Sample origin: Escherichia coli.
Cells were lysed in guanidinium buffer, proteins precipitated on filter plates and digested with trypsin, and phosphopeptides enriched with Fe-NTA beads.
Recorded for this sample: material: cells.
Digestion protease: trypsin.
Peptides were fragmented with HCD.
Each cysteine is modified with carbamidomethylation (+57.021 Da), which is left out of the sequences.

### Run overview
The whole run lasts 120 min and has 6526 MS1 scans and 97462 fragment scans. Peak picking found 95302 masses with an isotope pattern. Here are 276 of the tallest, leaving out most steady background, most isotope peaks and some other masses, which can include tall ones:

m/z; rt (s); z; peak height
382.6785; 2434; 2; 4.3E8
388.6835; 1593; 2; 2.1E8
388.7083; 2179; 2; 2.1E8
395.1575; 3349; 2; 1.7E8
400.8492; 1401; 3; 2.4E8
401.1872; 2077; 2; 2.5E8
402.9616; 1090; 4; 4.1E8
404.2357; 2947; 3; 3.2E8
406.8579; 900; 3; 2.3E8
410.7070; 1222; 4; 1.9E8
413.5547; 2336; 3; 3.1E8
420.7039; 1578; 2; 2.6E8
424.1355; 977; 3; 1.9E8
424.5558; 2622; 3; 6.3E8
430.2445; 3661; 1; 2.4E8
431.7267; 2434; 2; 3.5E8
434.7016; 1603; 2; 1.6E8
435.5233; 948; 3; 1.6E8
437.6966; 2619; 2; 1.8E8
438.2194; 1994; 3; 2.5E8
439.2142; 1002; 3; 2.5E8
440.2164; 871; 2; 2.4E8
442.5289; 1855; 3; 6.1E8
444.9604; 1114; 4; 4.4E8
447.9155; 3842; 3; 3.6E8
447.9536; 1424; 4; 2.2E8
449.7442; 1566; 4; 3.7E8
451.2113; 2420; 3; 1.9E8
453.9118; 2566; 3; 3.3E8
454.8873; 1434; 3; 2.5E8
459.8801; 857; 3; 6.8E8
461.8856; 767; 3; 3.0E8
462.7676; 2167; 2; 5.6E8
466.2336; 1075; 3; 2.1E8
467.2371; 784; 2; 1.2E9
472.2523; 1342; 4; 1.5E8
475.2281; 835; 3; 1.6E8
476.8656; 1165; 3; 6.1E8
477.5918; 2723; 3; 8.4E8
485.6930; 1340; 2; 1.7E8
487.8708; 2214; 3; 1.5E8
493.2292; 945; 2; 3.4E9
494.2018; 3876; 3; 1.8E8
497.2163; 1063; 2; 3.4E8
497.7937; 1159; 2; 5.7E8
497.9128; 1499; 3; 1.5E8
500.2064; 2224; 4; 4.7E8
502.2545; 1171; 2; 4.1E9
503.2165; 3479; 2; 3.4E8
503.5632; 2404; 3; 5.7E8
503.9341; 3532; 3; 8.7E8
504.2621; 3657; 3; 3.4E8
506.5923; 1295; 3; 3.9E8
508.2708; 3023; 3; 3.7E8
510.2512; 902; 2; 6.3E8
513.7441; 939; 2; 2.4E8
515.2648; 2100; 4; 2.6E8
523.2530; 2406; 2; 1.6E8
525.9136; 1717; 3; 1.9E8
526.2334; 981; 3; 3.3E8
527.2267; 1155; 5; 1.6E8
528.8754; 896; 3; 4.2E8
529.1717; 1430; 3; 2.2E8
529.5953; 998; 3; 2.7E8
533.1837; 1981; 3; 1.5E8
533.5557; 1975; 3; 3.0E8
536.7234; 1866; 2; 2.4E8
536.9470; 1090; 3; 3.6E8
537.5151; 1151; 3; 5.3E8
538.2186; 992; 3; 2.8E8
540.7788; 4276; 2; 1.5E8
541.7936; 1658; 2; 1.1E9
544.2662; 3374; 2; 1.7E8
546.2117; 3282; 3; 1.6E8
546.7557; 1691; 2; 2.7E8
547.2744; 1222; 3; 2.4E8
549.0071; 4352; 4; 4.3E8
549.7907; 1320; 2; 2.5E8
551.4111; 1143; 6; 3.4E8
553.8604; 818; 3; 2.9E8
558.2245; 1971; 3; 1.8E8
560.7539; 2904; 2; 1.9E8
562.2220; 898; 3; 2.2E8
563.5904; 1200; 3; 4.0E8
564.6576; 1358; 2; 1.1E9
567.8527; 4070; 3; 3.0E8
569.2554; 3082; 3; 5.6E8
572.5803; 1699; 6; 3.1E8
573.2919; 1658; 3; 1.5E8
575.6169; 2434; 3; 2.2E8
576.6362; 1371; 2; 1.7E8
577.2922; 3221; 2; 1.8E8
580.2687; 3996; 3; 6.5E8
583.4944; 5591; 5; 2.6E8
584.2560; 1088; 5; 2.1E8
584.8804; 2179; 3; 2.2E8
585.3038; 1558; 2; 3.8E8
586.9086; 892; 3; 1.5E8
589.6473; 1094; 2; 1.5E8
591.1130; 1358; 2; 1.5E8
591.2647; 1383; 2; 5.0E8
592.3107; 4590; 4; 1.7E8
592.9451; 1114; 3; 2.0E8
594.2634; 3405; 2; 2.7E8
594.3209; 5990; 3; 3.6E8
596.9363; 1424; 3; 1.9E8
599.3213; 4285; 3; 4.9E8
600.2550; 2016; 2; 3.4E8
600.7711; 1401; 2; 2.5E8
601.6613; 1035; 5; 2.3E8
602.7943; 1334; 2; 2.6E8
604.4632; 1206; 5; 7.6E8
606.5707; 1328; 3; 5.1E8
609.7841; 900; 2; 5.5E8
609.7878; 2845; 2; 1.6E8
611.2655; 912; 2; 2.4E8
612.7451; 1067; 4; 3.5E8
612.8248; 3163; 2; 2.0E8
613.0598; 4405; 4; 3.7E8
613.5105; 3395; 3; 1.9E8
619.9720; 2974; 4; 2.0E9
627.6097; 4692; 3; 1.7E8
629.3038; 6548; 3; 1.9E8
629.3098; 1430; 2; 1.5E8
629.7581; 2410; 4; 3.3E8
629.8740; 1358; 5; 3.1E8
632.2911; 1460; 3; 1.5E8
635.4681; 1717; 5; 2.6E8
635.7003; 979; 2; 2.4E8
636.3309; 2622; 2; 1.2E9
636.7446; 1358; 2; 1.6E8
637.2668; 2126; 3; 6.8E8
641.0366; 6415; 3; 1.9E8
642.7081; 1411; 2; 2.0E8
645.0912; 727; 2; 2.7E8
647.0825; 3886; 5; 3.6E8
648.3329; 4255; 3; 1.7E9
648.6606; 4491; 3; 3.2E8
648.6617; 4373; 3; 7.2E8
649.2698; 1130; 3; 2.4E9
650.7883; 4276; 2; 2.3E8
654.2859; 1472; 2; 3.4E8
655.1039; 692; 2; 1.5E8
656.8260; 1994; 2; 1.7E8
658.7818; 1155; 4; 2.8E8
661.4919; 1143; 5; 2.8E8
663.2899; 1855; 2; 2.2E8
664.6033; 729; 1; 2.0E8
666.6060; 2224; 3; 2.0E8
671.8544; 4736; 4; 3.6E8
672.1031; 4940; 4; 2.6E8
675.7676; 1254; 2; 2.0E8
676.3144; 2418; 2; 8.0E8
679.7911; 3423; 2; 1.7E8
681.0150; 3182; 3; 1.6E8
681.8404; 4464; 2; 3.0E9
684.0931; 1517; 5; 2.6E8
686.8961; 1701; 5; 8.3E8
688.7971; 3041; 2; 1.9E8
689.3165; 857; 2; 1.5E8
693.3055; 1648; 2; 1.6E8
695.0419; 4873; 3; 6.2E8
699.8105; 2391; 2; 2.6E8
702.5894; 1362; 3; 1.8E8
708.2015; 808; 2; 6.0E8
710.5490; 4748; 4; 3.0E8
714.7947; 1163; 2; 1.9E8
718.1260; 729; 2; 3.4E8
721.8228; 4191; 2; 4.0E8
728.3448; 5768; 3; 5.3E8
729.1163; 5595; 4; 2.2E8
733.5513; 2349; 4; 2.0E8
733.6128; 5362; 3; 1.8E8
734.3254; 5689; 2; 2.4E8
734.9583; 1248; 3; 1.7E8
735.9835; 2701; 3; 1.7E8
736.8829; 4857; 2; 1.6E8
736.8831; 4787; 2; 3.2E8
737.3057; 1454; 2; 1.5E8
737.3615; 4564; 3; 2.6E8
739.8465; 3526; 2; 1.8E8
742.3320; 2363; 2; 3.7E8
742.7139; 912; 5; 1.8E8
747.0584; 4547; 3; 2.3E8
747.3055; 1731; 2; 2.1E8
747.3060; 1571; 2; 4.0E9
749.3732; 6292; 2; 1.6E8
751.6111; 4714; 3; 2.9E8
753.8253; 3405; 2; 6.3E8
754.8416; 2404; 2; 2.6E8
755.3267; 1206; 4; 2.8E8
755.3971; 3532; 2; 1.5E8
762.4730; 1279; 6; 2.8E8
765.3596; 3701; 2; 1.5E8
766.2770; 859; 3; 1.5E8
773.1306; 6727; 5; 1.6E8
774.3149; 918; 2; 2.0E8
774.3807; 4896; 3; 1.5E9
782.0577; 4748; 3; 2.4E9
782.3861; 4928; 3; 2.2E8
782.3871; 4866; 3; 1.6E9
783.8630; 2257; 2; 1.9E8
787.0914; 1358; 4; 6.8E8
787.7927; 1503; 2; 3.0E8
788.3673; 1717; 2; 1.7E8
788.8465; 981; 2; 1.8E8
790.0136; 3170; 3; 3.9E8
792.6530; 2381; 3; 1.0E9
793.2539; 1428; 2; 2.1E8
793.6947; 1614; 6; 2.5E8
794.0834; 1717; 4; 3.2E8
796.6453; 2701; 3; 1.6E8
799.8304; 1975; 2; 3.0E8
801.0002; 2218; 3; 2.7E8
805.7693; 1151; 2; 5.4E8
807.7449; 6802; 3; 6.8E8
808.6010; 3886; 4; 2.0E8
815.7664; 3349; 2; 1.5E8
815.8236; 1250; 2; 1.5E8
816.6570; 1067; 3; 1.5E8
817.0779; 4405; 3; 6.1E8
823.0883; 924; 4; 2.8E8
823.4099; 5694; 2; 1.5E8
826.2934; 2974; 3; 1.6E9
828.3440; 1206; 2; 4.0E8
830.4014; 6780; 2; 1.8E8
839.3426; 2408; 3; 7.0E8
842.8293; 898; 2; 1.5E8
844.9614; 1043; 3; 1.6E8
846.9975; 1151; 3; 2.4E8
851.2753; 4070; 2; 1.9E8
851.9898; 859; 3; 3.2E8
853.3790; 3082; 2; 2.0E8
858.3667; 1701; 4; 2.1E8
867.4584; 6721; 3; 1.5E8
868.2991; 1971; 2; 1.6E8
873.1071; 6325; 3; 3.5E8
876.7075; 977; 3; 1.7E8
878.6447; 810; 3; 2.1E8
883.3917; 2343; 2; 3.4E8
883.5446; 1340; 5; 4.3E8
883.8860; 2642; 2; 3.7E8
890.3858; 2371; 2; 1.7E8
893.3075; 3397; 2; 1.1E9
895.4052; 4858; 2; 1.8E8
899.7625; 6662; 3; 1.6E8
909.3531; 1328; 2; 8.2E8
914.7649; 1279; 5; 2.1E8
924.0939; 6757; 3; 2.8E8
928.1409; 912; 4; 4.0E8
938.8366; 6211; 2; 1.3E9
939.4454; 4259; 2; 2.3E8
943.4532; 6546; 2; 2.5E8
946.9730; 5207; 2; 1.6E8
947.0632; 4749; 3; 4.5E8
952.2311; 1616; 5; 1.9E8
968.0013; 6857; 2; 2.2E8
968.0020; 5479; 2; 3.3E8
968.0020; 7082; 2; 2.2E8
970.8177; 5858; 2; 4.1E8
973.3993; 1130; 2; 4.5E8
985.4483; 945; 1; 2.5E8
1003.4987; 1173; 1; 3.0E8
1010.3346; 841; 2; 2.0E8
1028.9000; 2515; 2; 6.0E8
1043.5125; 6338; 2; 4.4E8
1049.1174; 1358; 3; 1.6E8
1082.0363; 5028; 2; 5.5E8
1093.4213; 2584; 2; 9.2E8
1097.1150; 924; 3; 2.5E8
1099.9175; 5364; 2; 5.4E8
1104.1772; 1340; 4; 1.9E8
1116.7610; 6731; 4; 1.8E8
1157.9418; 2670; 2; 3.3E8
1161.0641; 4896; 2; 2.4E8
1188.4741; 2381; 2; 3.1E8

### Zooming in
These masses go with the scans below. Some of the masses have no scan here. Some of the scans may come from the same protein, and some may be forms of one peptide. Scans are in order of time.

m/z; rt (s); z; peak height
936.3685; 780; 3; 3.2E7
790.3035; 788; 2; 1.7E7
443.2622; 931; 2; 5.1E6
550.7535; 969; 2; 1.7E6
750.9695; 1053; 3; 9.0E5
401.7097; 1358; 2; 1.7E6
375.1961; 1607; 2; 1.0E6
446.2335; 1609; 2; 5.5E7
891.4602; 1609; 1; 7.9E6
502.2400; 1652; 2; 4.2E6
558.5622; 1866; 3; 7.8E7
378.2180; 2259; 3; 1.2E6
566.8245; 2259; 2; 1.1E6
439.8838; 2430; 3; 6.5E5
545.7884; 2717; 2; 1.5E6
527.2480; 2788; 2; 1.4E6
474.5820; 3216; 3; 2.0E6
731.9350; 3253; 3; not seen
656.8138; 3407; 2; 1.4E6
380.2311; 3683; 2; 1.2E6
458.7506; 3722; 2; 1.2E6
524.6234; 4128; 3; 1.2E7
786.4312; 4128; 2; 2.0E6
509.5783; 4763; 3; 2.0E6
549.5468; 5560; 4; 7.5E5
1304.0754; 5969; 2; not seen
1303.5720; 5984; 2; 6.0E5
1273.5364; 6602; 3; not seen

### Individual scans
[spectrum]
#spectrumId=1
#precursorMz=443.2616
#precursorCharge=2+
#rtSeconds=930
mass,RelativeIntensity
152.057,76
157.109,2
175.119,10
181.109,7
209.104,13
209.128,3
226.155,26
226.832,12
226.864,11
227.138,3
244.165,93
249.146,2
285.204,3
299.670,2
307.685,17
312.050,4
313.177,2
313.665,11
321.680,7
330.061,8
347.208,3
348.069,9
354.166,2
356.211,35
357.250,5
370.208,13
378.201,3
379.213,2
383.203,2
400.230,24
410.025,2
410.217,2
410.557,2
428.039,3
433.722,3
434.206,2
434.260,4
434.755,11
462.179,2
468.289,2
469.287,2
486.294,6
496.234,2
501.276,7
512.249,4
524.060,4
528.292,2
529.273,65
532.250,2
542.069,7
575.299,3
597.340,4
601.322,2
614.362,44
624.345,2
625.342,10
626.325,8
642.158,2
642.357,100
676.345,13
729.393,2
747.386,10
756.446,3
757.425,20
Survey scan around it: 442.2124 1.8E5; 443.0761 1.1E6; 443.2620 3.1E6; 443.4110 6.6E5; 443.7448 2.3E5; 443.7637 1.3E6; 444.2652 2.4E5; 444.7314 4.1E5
Rank 1: RKDELPK, probability 99%
Matched peaks:
| m/z | ion |
|---|---|
| 226.155 | y2-18 |
| 227.138 | y2-17 |
| 244.165 | y2 |
| 285.204 | b2 |
| 321.680 | b5^2 |
| 357.250 | y3 |
| 370.208 | b6^2 |
| 383.203 | b3-17 |
| 400.230 | b3 |
| 434.260 | p-18^2 |
| 486.294 | y4 |
| 501.276 | a4 |
| 512.249 | b4-17 |
| 529.273 | b4 |
| 601.322 | y5 |
| 614.362 | a5 |
| 624.345 | b5-18 |
| 642.357 | b5 |

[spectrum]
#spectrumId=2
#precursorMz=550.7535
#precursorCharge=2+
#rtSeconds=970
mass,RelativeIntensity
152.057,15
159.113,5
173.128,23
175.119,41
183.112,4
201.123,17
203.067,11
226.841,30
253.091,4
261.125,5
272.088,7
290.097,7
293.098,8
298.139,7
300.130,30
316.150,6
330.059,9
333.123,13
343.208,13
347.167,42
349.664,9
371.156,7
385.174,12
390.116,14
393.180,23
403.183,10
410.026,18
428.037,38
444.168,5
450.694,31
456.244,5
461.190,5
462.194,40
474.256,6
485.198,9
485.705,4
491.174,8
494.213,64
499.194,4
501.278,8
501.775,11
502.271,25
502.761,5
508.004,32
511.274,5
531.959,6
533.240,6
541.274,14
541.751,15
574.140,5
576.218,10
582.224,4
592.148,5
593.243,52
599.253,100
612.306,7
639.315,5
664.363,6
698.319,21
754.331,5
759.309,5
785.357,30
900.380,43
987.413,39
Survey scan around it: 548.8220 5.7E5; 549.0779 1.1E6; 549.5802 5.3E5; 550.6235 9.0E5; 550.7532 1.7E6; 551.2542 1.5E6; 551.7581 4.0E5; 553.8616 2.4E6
Rank 1: LSDSVHDGDR, probability 99%
Matched peaks:
| m/z | ion |
|---|---|
| 173.128 | a2 |
| 175.119 | y1 |
| 183.112 | b2-18 |
| 201.123 | b2 |
| 203.067 | internal SD |
| 253.091 | internal HD |
| 272.088 | internal SDS-18 |
| 290.097 | internal SDS |
| 298.139 | b3-18 |
| 300.130 | y5^2 |
| 316.150 | b3 |
| 347.167 | y3 |
| 349.664 | y6^2 |
| 385.174 | b4-18 |
| 393.180 | y7^2 |
| 403.183 | b4 |
| 450.694 | y8^2 |
| 462.194 | y4 |
| 494.213 | y9^2 |
| 541.751 | p-18^2 |
| 582.224 | y5-17 |
| 599.253 | y5 |
| 639.315 | b6 |
| 698.319 | y6 |
| 754.331 | b7 |
| 785.357 | y7 |
| 900.380 | y8 |
| 987.413 | y9 |

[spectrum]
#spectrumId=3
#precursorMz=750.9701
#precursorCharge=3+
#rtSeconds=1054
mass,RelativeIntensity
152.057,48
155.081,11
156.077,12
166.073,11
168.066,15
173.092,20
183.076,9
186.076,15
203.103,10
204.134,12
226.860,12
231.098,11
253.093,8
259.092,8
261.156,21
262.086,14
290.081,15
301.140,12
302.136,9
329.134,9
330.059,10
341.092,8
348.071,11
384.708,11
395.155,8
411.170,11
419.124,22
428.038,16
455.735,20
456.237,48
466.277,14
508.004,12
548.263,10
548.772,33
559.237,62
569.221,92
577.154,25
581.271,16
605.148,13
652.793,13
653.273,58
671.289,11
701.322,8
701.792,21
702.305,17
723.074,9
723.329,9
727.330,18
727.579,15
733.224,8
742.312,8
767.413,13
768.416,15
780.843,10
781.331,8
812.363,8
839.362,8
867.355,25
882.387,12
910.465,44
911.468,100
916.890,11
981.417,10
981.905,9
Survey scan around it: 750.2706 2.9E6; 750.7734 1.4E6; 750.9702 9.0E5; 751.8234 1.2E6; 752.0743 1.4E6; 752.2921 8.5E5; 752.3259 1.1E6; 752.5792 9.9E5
Rank 1: CEEVGCQNHGNAEVAHSESH, probability 60%
Matched peaks:
| m/z | ion |
|---|---|
| 156.077 | y1 |
| 262.086 | a2 |
| 290.081 | b2 |
| 419.124 | b3 |
| 867.355 | y16^2 |
| 916.890 | y17^2 |
| 981.417 | y18^2 |

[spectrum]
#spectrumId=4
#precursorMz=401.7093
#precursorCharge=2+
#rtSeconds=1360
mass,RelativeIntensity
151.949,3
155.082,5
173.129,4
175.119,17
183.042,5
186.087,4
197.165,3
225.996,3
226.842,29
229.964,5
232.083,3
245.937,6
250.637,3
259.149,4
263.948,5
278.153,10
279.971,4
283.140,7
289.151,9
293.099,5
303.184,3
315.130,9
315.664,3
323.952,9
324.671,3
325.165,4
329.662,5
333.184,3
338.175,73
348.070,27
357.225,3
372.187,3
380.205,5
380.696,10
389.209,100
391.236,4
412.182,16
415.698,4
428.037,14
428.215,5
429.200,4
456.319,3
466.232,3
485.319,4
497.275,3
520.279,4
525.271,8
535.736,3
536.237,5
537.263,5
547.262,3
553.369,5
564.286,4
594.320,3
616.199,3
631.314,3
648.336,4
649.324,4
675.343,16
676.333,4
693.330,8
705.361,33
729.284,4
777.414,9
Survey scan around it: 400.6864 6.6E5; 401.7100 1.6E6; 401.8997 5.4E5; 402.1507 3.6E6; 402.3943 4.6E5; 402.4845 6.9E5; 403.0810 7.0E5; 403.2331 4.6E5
Rank 1: PGQEIMK, probability 98%
Matched peaks:
| m/z | ion |
|---|---|
| 155.082 | b2 |
| 278.153 | y2 |
| 283.140 | b3 |
| 315.664 | y5-18^2 |
| 324.671 | y5^2 |
| 391.236 | y3 |
| 412.182 | b4 |
| 497.275 | a5 |
| 520.279 | y4 |
| 525.271 | b5 |
| 631.314 | y5-17 |
| 648.336 | y5 |
| 705.361 | y6 |

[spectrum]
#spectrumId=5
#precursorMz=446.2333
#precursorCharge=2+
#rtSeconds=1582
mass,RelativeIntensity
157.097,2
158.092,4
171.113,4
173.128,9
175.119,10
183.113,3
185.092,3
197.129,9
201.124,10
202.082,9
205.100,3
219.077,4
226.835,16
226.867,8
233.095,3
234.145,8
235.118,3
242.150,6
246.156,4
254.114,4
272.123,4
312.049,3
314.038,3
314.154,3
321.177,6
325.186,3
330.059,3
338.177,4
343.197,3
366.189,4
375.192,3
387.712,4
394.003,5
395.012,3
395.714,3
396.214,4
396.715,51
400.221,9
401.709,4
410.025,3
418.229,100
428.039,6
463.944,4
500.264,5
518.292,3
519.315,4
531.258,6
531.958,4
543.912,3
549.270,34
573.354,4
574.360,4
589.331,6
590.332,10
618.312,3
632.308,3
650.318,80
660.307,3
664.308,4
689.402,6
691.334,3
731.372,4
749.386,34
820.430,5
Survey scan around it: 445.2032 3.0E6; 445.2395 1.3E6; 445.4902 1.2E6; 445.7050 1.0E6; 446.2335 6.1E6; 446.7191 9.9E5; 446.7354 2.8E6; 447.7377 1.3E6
Rank 1: AAVTMPSSK, probability 99%
Matched peaks:
| m/z | ion |
|---|---|
| 157.097 | internal PS-28 |
| 171.113 | internal AV |
| 173.128 | internal VT-28 |
| 183.113 | internal VT-18 |
| 185.092 | internal PS |
| 201.124 | internal VT |
| 205.100 | internal TM-28 |
| 233.095 | internal TM |
| 234.145 | y2 |
| 242.150 | b3 |
| 254.114 | internal PSS-18 |
| 272.123 | internal PSS |
| 321.177 | y3 |
| 325.186 | b4-18 |
| 343.197 | b4 |
| 366.189 | y7-18^2 |
| 375.192 | y7^2 |
| 400.221 | y4-18 |
| 401.709 | y8-18^2 |
| 418.229 | y4 |
| 531.258 | y5-18 |
| 549.270 | y5 |
| 632.308 | y6-18 |
| 650.318 | y6 |
| 731.372 | y7-18 |
| 749.386 | y7 |
| 820.430 | y8 |

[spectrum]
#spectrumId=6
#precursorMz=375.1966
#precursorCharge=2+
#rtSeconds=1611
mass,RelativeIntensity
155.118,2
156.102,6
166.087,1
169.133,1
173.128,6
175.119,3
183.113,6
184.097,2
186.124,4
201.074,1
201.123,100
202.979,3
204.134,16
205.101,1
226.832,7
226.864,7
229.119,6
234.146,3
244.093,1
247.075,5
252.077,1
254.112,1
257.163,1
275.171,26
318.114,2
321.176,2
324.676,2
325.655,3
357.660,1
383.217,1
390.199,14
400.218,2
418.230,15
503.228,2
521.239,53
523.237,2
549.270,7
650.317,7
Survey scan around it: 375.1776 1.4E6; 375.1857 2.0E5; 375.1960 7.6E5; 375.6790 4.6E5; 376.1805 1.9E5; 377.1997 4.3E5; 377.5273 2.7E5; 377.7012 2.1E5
Compared with scan 5, this peptide measures about 142.07 Da lighter. The peaks in common include scan 5's y2, y3, y4, y5 and y6. Moved by the same mass: that scan's b4 to 201.123 (b2 here).
Rank 1: VTMPSSK, probability 99%
Matched peaks:
| m/z | ion |
|---|---|
| 173.128 | a2 |
| 183.113 | b2-18 |
| 201.123 | b2 |
| 234.146 | y2 |
| 321.176 | y3 |
| 400.218 | y4-18 |
| 418.230 | y4 |
| 549.270 | y5 |
| 650.317 | y6 |

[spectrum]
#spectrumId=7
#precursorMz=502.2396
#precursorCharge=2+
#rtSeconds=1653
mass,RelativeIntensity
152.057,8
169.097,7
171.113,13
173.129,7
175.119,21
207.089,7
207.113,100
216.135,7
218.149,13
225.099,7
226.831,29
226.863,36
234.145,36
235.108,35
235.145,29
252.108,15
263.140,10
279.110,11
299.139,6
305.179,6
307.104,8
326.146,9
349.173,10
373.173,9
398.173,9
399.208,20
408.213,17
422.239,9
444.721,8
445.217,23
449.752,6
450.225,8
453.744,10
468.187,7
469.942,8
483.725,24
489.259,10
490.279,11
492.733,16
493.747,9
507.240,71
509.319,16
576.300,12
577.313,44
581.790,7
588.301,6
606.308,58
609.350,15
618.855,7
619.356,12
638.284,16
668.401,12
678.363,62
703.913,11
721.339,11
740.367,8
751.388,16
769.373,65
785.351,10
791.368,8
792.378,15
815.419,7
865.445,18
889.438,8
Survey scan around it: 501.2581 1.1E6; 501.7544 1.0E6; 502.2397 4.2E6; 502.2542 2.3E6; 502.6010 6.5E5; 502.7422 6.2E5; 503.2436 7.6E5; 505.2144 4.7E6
Rank 1: AYYVGTDSK, probability 99%
Matched peaks:
| m/z | ion |
|---|---|
| 207.113 | a2 |
| 216.135 | y2-18 |
| 234.145 | y2 |
| 235.108 | b2 |
| 349.173 | y3 |
| 373.173 | internal VGTD |
| 398.173 | b3 |
| 450.225 | y4 |
| 507.240 | y5 |
| 588.301 | y6-18 |
| 606.308 | y6 |
| 769.373 | y7 |
Another precursor seems to contribute: TSHTSIMAR (2+), giving y1 175.119, b3 326.146, y4 490.279, y5 577.313, y6 678.363, y7 815.419

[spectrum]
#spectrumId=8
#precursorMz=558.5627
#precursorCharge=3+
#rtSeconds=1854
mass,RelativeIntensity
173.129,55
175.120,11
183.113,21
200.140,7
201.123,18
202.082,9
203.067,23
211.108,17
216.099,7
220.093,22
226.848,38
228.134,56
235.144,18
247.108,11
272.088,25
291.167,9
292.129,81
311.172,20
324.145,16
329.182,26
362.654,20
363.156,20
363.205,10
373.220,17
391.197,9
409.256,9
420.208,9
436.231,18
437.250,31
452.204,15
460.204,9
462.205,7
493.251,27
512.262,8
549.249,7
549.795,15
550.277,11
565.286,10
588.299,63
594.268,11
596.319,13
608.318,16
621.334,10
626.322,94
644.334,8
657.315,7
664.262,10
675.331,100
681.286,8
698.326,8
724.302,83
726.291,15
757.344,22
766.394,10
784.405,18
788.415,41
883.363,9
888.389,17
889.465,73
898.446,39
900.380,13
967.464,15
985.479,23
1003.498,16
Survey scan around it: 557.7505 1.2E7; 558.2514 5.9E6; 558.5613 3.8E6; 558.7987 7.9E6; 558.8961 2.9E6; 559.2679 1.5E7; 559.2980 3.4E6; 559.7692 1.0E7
Rank 1: no peptide assigned
Several fragments fit a peptide of similar m/z: LNTLSPAEGSK (2+), giving b2 228.134, y3 291.167, b3 329.182, y4 420.208, y6 588.299, y7 675.331, y8 788.415, y9 889.465

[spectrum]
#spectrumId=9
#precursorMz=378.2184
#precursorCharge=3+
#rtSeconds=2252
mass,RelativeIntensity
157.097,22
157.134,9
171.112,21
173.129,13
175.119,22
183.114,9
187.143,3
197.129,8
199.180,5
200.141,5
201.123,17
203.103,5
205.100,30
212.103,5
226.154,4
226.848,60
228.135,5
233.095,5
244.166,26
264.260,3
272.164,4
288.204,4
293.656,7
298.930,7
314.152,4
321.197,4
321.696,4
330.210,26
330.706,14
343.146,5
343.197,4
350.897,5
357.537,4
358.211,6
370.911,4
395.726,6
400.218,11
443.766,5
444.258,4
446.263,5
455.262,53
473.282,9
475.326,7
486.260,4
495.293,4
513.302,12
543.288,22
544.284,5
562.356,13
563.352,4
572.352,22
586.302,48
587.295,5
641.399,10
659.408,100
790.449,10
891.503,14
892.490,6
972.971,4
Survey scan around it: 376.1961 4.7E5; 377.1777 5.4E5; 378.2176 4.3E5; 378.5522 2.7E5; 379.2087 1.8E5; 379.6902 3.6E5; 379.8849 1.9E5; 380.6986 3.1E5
Compared with scan 5, this peptide measures about 241.18 Da heavier. Recurring here: scan 5's b4. Moved by the same mass: scan 5's y2 to 475.326 (y4 here), y3 to 562.356 (y5 here), y4 to 659.408 (y6 here), y5 to 790.449 (y7 here), y6 to 891.503 (y8 here).
Rank 1: AAVTMPSSKLK, probability 99%
Matched peaks:
| m/z | ion |
|---|---|
| 321.197 | y6-18^2 |
| 321.696 | y6-17^2 |
| 330.210 | y6^2 |
| 343.197 | b4 |
| 395.726 | y7^2 |
| 400.218 | internal PSSK |
| 475.326 | y4 |
| 513.302 | internal PSSKL |
| 562.356 | y5 |
| 641.399 | y6-18 |
| 659.408 | y6 |
| 790.449 | y7 |
| 891.503 | y8 |

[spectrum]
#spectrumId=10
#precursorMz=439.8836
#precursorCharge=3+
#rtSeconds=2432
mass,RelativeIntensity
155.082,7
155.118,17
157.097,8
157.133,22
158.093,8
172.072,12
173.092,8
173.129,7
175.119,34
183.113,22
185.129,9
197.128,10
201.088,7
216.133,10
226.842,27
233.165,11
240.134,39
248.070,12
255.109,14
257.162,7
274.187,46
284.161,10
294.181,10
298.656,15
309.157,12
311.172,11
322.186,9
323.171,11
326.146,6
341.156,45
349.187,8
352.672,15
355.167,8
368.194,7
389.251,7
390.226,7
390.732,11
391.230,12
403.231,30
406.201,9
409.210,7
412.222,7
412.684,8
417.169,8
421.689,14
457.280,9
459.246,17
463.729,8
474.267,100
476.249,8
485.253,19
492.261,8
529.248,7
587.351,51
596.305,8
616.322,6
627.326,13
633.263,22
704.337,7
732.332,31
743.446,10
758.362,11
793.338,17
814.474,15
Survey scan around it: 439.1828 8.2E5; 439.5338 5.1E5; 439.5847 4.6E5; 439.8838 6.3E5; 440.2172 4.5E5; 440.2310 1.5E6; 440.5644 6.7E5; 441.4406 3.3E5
Rank 1: LFNGQMSHEVR, probability 99%
Matched peaks:
| m/z | ion |
|---|---|
| 158.093 | y1-17 |
| 175.119 | y1 |
| 233.165 | a2 |
| 257.162 | y2-17 |
| 274.187 | y2 |
| 403.231 | y3 |
| 529.248 | y9^2 |
| 627.326 | y5 |
| 758.362 | y6 |
Another precursor seems to contribute: SCEKAGVLAEVR (3+), giving b2 248.070, y4 474.267, y5 587.351, b6 633.263, b7 732.332, y7 743.446, y8 814.474

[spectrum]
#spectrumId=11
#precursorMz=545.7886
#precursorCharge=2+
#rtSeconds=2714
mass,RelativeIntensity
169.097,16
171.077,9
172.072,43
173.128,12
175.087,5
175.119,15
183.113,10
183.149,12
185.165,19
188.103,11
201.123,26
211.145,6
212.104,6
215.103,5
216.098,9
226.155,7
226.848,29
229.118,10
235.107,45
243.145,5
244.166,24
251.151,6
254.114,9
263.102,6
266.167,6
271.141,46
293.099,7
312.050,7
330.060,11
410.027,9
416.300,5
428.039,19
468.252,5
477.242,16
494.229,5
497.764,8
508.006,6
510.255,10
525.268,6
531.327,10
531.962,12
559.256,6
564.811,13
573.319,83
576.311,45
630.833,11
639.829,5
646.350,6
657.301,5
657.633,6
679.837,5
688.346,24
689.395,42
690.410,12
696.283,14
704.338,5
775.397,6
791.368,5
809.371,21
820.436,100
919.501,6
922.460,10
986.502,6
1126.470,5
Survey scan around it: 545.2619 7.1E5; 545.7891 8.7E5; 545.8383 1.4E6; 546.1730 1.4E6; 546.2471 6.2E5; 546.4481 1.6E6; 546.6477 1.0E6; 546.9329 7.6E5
Rank 1: NGVMIVNTSR, probability 99%
Matched peaks:
| m/z | ion |
|---|---|
| 172.072 | b2 |
| 175.119 | y1 |
| 243.145 | a3 |
| 254.114 | b3-17 |
| 271.141 | b3 |
| 477.242 | y4 |
| 576.311 | y5 |
| 689.395 | y6 |
| 820.436 | y7 |
| 919.501 | y8 |

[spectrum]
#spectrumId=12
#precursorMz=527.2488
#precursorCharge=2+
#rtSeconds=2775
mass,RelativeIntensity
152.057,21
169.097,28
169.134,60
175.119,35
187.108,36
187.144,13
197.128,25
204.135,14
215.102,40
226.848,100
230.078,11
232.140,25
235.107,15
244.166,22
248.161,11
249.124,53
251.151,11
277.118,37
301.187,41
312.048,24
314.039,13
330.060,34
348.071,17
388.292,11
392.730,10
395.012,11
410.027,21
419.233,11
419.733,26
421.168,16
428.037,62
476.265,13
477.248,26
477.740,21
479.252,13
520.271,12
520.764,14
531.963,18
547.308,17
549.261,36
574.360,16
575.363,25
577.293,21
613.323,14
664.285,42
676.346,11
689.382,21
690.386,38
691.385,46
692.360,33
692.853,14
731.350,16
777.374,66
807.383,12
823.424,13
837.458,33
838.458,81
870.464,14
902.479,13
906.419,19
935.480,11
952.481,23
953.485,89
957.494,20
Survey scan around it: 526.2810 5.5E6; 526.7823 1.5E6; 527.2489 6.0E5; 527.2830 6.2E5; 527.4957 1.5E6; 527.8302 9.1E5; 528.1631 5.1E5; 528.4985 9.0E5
Rank 1: FELDTTDGR, probability 99%
Matched peaks:
| m/z | ion |
|---|---|
| 175.119 | y1 |
| 232.140 | y2 |
| 249.124 | a2 |
| 277.118 | b2 |
| 549.261 | y5 |
| 664.285 | y6 |
| 777.374 | y7 |
| 906.419 | y8 |

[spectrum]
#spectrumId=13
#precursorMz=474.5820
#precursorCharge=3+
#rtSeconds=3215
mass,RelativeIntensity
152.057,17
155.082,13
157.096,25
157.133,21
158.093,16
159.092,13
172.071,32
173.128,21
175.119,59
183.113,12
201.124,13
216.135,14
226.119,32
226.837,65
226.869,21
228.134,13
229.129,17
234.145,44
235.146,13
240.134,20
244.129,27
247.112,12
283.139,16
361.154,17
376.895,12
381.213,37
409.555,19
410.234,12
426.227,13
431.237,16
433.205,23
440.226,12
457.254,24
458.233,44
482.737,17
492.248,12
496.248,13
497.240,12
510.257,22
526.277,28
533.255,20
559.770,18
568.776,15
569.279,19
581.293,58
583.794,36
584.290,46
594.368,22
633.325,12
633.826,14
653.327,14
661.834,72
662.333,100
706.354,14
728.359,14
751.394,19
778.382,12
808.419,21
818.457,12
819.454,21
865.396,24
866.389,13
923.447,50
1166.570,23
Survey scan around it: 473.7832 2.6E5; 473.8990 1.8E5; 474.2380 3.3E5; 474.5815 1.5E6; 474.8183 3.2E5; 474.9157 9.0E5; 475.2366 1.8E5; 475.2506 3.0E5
Rank 1: VGVDKDNLAEFSK, probability 99%
Matched peaks:
| m/z | ion |
|---|---|
| 157.096 | b2 |
| 216.135 | y2-18 |
| 234.145 | y2 |
| 381.213 | y3 |
| 492.248 | y4-18 |
| 510.257 | y4 |
| 526.277 | y9^2 |
| 581.293 | y5 |
| 583.794 | y10^2 |
| 633.325 | y11^2 |
| 633.826 | y11^2 isotope |
| 653.327 | y12-17^2 |
| 661.834 | y12^2 |
| 662.333 | y12^2 isotope |
| 728.359 | b7 |
| 808.419 | y7 |
| 923.447 | y8 |
| 1166.570 | y10 |

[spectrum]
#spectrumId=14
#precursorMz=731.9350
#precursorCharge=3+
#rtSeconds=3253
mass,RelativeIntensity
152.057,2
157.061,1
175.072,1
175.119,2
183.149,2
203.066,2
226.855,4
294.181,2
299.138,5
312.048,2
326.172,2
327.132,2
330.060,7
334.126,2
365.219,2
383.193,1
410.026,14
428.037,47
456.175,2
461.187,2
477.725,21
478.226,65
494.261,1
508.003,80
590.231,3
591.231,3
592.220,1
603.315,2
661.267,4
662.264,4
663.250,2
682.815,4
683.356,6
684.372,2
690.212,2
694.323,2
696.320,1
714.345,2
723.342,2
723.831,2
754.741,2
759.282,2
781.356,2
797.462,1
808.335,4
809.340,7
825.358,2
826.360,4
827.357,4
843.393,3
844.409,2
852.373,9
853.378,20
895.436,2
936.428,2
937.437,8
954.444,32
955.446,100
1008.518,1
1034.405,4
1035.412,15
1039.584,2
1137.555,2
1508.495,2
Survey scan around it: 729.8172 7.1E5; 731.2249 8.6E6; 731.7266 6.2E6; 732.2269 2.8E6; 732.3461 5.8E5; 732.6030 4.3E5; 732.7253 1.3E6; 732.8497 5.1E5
Rank 1: none found

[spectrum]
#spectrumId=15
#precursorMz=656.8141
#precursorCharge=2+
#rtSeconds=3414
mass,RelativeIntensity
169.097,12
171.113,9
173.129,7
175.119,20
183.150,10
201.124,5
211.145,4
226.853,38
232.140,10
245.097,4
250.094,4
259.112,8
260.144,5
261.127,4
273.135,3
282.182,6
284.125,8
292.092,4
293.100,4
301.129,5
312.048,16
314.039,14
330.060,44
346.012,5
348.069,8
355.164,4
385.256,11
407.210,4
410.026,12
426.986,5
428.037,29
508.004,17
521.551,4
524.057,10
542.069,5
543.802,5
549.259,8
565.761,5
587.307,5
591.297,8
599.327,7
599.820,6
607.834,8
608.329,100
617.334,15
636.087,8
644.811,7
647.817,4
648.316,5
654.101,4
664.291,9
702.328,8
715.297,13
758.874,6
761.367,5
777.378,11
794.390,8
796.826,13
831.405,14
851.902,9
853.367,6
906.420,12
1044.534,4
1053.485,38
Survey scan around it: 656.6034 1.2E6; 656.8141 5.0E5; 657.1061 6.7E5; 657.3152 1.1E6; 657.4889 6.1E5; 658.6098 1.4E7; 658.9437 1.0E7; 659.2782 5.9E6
Compared with scan 12, the neutral mass is about 259.13 Da heavier. The peaks in common include that scan's y1, y2, y5, y6, y7 and y8.
Rank 1: MKFELDTTDGR, probability 99%
Matched peaks:
| m/z | ion |
|---|---|
| 175.119 | y1 |
| 232.140 | y2 |
| 260.144 | b2 |
| 407.210 | b3 |
| 549.259 | y5 |
| 591.297 | y10^2 |
| 647.817 | p-18^2 |
| 648.316 | p-18^2 isotope |
| 664.291 | y6 |
| 777.378 | y7 |
| 906.420 | y8 |
| 1053.485 | y9 |

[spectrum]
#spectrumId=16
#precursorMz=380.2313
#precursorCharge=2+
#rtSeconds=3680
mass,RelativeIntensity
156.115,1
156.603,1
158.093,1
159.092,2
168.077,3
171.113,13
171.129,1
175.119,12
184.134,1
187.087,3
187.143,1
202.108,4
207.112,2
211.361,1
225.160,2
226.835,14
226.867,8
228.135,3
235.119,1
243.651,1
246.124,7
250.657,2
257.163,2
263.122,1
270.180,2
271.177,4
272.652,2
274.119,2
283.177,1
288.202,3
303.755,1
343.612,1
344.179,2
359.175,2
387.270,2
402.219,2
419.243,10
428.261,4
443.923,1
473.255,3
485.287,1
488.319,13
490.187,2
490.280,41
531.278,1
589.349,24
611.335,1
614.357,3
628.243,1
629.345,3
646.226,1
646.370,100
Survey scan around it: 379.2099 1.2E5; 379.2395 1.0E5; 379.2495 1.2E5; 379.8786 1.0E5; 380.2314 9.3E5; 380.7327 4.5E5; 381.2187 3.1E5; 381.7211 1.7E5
Rank 1: IGVAMLR, probability 99%
Matched peaks:
| m/z | ion |
|---|---|
| 158.093 | y1-17 |
| 171.113 | b2 |
| 175.119 | y1 |
| 228.135 | internal GVA |
| 270.180 | b3 |
| 271.177 | y2-17 |
| 288.202 | y2 |
| 359.175 | internal GVAM |
| 402.219 | y3-17 |
| 419.243 | y3 |
| 473.255 | y4-17 |
| 490.280 | y4 |
| 589.349 | y5 |
| 629.345 | y6-17 |
| 646.370 | y6 |

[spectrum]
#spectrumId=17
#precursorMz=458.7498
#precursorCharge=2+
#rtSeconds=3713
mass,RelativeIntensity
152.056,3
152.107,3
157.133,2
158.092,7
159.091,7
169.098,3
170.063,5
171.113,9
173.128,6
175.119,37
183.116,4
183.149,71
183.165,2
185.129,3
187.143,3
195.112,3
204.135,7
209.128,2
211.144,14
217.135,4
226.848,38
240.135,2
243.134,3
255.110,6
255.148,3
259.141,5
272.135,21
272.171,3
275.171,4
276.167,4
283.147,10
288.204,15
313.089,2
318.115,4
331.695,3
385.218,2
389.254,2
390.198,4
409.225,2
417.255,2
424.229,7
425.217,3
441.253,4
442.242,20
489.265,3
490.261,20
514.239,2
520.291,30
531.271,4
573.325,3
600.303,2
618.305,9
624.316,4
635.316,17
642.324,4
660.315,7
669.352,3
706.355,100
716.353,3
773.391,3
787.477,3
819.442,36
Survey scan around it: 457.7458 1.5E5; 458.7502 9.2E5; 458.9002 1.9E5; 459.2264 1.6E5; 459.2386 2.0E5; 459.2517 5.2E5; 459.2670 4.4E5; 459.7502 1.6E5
Rank 1: PIADMLTR, probability 99%
Matched peaks:
| m/z | ion |
|---|---|
| 157.133 | internal IA-28 |
| 158.092 | y1-17 |
| 175.119 | y1 |
| 183.149 | a2 |
| 185.129 | internal IA |
| 211.144 | b2 |
| 259.141 | y2-17 |
| 276.167 | y2 |
| 318.115 | internal ADM |
| 389.254 | y3 |
| 520.291 | y4 |
| 635.316 | y5 |
| 706.355 | y6 |
| 819.442 | y7 |

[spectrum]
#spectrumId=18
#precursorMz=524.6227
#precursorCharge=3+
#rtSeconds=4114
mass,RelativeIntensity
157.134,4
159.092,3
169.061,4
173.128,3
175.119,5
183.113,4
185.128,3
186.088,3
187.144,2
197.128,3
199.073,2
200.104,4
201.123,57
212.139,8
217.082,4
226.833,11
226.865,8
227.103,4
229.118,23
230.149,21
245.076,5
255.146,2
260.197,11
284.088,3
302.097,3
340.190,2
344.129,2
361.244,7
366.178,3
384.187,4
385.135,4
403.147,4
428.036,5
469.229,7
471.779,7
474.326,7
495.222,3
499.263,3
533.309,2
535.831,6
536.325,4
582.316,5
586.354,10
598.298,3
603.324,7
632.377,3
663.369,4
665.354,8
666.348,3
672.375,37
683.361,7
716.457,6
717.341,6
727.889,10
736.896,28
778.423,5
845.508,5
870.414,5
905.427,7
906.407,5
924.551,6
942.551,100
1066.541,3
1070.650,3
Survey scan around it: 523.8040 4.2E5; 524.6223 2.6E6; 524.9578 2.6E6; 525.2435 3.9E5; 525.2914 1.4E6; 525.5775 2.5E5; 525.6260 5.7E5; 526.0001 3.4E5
Rank 1: VEGDTKPELELTLK, probability 99%
Matched peaks:
| m/z | ion |
|---|---|
| 199.073 | internal DT-18 |
| 201.123 | a2 |
| 212.139 | internal TK-18 |
| 217.082 | internal DT |
| 227.103 | internal PE |
| 229.118 | b2 |
| 230.149 | internal TK |
| 260.197 | y2 |
| 284.088 | internal EGD-18 |
| 302.097 | internal EGD |
| 361.244 | y3 |
| 403.147 | internal EGDT |
| 469.229 | internal PELE |
| 471.779 | y8^2 |
| 474.326 | y4 |
| 535.831 | y9^2 |
| 582.316 | internal PELEL |
| 586.354 | y10^2 |
| 663.369 | y12-18^2 |
| 672.375 | y12^2 |
| 683.361 | internal PELELT |
| 716.457 | y6 |
| 727.889 | y13-18^2 |
| 736.896 | y13^2 |
| 942.551 | y8 |
| 1070.650 | y9 |

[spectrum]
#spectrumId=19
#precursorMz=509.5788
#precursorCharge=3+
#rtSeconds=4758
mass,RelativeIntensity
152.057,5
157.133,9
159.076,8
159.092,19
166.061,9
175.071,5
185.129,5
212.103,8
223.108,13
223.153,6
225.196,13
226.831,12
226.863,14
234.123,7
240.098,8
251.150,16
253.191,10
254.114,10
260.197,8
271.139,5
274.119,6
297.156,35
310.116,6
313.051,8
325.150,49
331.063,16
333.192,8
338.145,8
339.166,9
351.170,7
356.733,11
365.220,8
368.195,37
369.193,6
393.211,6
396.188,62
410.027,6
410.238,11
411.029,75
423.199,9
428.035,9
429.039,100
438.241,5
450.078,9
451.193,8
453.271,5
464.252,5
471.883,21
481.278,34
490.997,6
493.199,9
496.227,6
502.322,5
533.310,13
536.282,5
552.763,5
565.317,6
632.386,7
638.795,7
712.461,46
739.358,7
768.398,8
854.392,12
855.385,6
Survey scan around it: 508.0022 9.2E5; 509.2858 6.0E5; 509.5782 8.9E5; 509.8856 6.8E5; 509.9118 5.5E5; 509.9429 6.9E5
Rank 1: LHGDLHDFMQWK, probability 90%
Matched peaks:
| m/z | ion |
|---|---|
| 159.092 | Imm-W |
| 212.103 | b4^2 |
| 223.153 | a2 |
| 251.150 | b2 |
| 333.192 | y2 |
| 423.199 | b4 |
| 471.883 | y11^3 |
| 496.227 | y7^2 |
| 536.282 | b5 |
| 552.763 | y8^2 |
| 638.795 | y10^2 |
| 739.358 | y5 |
| 854.392 | y6 |

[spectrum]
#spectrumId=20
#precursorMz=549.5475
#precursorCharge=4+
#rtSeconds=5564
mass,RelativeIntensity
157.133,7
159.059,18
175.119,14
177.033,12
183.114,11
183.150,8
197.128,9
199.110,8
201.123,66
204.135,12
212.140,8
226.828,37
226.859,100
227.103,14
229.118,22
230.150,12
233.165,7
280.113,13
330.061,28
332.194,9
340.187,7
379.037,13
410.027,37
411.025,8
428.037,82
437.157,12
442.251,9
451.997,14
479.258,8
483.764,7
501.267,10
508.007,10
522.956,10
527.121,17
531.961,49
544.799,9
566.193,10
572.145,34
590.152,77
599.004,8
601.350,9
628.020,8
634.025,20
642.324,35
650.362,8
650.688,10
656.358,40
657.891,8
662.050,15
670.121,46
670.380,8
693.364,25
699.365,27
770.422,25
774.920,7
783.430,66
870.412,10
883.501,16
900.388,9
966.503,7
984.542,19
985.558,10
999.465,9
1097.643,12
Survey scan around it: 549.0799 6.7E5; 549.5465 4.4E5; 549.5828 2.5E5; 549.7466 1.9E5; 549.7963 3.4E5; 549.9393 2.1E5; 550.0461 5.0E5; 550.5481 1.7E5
Against scan 18, the neutral mass is about 623.31 Da heavier. The peaks in common include scan 18's b2. Shifted by that mass, divided by the ion's charge: scan 18's y2 to 883.501 (y7 here), y3 to 984.542 (y8 here), y4 to 1097.643 (y9 here), y8^2 to 783.430 (y13^2 here).
Rank 1: VEGDTKPELELTLKYFQGK, probability 99%
Matched peaks:
| m/z | ion |
|---|---|
| 201.123 | a2 |
| 204.135 | y2 |
| 229.118 | b2 |
| 332.194 | y3 |
| 340.187 | internal PEL |
| 442.251 | y7^2 |
| 479.258 | y4 |
| 483.764 | y8-18^2 |
| 599.004 | y15^3 |
| 642.324 | y5 |
| 656.358 | y17^3 |
| 670.380 | y11^2 |
| 699.365 | y18^3 |
| 770.422 | y6 |
| 774.920 | y13-17^2 |
| 783.430 | y13^2 |
| 883.501 | y7 |
| 984.542 | y8 |
| 1097.643 | y9 |

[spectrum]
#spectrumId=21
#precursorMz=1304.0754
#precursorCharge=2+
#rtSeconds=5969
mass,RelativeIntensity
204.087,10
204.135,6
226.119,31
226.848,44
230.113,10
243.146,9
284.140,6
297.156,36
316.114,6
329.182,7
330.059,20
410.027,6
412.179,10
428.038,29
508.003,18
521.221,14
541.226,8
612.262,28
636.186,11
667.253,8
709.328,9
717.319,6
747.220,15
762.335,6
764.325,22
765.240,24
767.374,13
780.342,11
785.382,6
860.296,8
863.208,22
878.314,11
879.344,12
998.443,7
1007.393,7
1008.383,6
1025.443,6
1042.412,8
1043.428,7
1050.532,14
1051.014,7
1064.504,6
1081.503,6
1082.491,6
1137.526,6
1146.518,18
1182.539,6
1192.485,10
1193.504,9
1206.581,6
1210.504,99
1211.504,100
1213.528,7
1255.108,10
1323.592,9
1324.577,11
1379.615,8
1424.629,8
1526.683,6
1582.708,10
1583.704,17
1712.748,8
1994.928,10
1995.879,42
Rank 1: DEAPQAPWEGTTIPAYDGWSDDGK picked at isotope +1, probability 99%
Matched peaks:
| m/z | ion |
|---|---|
| 204.135 | y2 |
| 297.156 | internal APQ |
| 316.114 | b3 |
| 521.221 | y5 |
| 541.226 | b5 |
| 612.262 | b6 |
| 709.328 | internal PQAPWE |
| 764.325 | y7 |
| 879.344 | y8 |
| 1042.412 | y9 |
| 1192.485 | y11-18 |
| 1210.504 | y11 |
| 1211.504 | y11 isotope |
| 1323.592 | y12 |
| 1379.615 | b13-17 |
| 1424.629 | y13 |
| 1582.708 | y15 |
| 1583.704 | y15 isotope |

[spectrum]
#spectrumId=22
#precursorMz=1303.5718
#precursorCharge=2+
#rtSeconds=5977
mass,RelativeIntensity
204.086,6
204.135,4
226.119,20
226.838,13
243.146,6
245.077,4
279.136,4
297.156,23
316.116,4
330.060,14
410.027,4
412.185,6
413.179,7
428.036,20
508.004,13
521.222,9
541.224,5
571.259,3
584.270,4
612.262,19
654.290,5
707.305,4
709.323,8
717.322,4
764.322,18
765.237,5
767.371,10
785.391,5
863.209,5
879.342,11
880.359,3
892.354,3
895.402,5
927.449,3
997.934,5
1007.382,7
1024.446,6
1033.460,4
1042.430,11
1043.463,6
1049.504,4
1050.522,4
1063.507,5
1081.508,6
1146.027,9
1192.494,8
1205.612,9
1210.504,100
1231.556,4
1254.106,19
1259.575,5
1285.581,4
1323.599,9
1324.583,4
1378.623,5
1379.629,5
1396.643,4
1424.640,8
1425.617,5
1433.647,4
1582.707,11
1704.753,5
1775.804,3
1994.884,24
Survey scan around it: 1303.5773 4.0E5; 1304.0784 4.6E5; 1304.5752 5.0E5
Rank 1: DEAPQAPWEGTTIPAYDGWSDDGK, probability 99%
Matched peaks:
| m/z | ion |
|---|---|
| 204.135 | y2 |
| 226.119 | internal PQ |
| 245.077 | b2 |
| 297.156 | internal APQ |
| 316.116 | b3 |
| 521.222 | y5 |
| 541.224 | b5 |
| 584.270 | a6 |
| 612.262 | b6 |
| 707.305 | y6 |
| 709.323 | b7 |
| 764.322 | y7 |
| 879.342 | y8 |
| 895.402 | b8 |
| 997.934 | y18^2 |
| 1024.446 | b9 |
| 1033.460 | y19^2 |
| 1042.430 | y9 |
| 1146.027 | y21^2 |
| 1192.494 | y11-18 |
| 1210.504 | y11 |
| 1323.599 | y12 |
| 1378.623 | b13-18 |
| 1379.629 | b13-17 |
| 1396.643 | b13 |
| 1424.640 | y13 |
| 1582.707 | y15 |
| 1994.884 | y18 |

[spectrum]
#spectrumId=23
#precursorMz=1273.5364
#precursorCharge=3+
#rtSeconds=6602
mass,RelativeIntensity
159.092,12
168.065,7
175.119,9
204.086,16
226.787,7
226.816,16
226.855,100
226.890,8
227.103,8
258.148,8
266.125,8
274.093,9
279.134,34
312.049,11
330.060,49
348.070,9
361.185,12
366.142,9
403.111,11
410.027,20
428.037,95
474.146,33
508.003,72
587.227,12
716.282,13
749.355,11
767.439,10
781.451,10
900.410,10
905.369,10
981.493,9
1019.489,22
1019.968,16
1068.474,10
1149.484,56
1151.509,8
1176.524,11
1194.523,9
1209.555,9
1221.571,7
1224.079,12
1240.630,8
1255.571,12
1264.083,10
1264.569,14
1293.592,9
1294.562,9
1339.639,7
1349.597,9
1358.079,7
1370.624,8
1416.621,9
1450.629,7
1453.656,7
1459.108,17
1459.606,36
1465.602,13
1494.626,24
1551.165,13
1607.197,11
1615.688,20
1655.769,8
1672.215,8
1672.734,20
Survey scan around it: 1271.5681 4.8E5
Rank 1: DGDDAIELASDEVETERDLYDNSDPFGQEDDEGR picked at isotope +2, probability 90%
Matched peaks:
| m/z | ion |
|---|---|
| 175.119 | y1 |
| 361.185 | y3 |
| 403.111 | b4 |
| 474.146 | b5 |
| 587.227 | b6 |
| 716.282 | b7 |
| 900.410 | b9 |
| 905.369 | y8 |
| 1149.484 | y10 |
| 1176.524 | b21^2 |
| 1358.079 | y23^2 |
| 1459.108 | y25^2 |
| 1459.606 | b14 |
| 1465.602 | y13 |
| 1494.626 | y26^2 |
| 1551.165 | y27^2 |
| 1607.197 | y28-17^2 |
| 1615.688 | y28^2 |
| 1672.215 | y29^2 |

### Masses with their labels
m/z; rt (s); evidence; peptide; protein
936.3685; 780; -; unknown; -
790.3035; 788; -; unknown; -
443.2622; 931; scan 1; RKDELPK; rpsH
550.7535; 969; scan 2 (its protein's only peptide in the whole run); LSDSVHDGDR; yfjF (or a close relative) (rests on one peptide)
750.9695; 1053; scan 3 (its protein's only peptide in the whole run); CEEVGCQNHGNAEVAHSESH (uncertain); punC, if the peptide is right (rests on one peptide)
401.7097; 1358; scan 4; PGQEIMK; tgt
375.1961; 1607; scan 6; VTMPSSK; rpsH
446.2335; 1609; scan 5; AAVTMPSSK; rpsH
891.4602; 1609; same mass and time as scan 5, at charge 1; AAVTMPSSK; rpsH
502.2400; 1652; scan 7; AYYVGTDSK; mglB
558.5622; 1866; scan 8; unknown; -
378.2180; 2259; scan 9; AAVTMPSSKLK; rpsH
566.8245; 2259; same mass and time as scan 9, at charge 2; AAVTMPSSKLK; rpsH
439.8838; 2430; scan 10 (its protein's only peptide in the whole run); LFNGQMSHEVR; nudF (rests on one peptide)
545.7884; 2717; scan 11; NGVMIVNTSR; ldhA
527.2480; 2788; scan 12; FELDTTDGR; tgt
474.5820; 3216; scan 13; VGVDKDNLAEFSK; mglB
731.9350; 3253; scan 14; unknown; -
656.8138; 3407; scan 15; MKFELDTTDGR; tgt
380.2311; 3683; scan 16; IGVAMLR; ldhA
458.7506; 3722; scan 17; PIADMLTR; rpsH
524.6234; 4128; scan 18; VEGDTKPELELTLK; rpsH
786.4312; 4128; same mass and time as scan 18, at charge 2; VEGDTKPELELTLK; rpsH
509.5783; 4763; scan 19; LHGDLHDFMQWK; tgt
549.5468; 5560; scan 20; VEGDTKPELELTLKYFQGK; rpsH
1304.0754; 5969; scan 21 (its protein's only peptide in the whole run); DEAPQAPWEGTTIPAYDGWSDDGK picked at isotope +1; hybC (rests on one peptide)
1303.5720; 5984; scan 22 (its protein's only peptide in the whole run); DEAPQAPWEGTTIPAYDGWSDDGK; hybC (rests on one peptide)
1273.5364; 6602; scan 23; DGDDAIELASDEVETERDLYDNSDPFGQEDDEGR picked at isotope +2; -

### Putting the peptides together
- Scans 1, 5, 6, 9, 17, 18 and 20: 7 peptides of Small ribosomal subunit protein uS8 (rpsH, P0A7W9). These scans cover residues 6-13, 23-33, 51-69 and 88-94 of its 130 residues.
- Scans 4, 12, 15 and 19: 4 peptides of Queuine tRNA-ribosyltransferase (tgt, P0A849). These scans cover residues 1-11 and 65-83 of its 375 residues.
- Scans 7 and 13: 2 peptides of D-galactose/methyl-galactoside binding periplasmic protein MglB (mglB, P0AEE5). These scans cover residues 128-136 and 319-331 of its 332 residues.
- Scans 11 and 16: 2 peptides of D-lactate dehydrogenase (ldhA, P52643). These scans cover residues 155-161 and 225-234 of its 329 residues.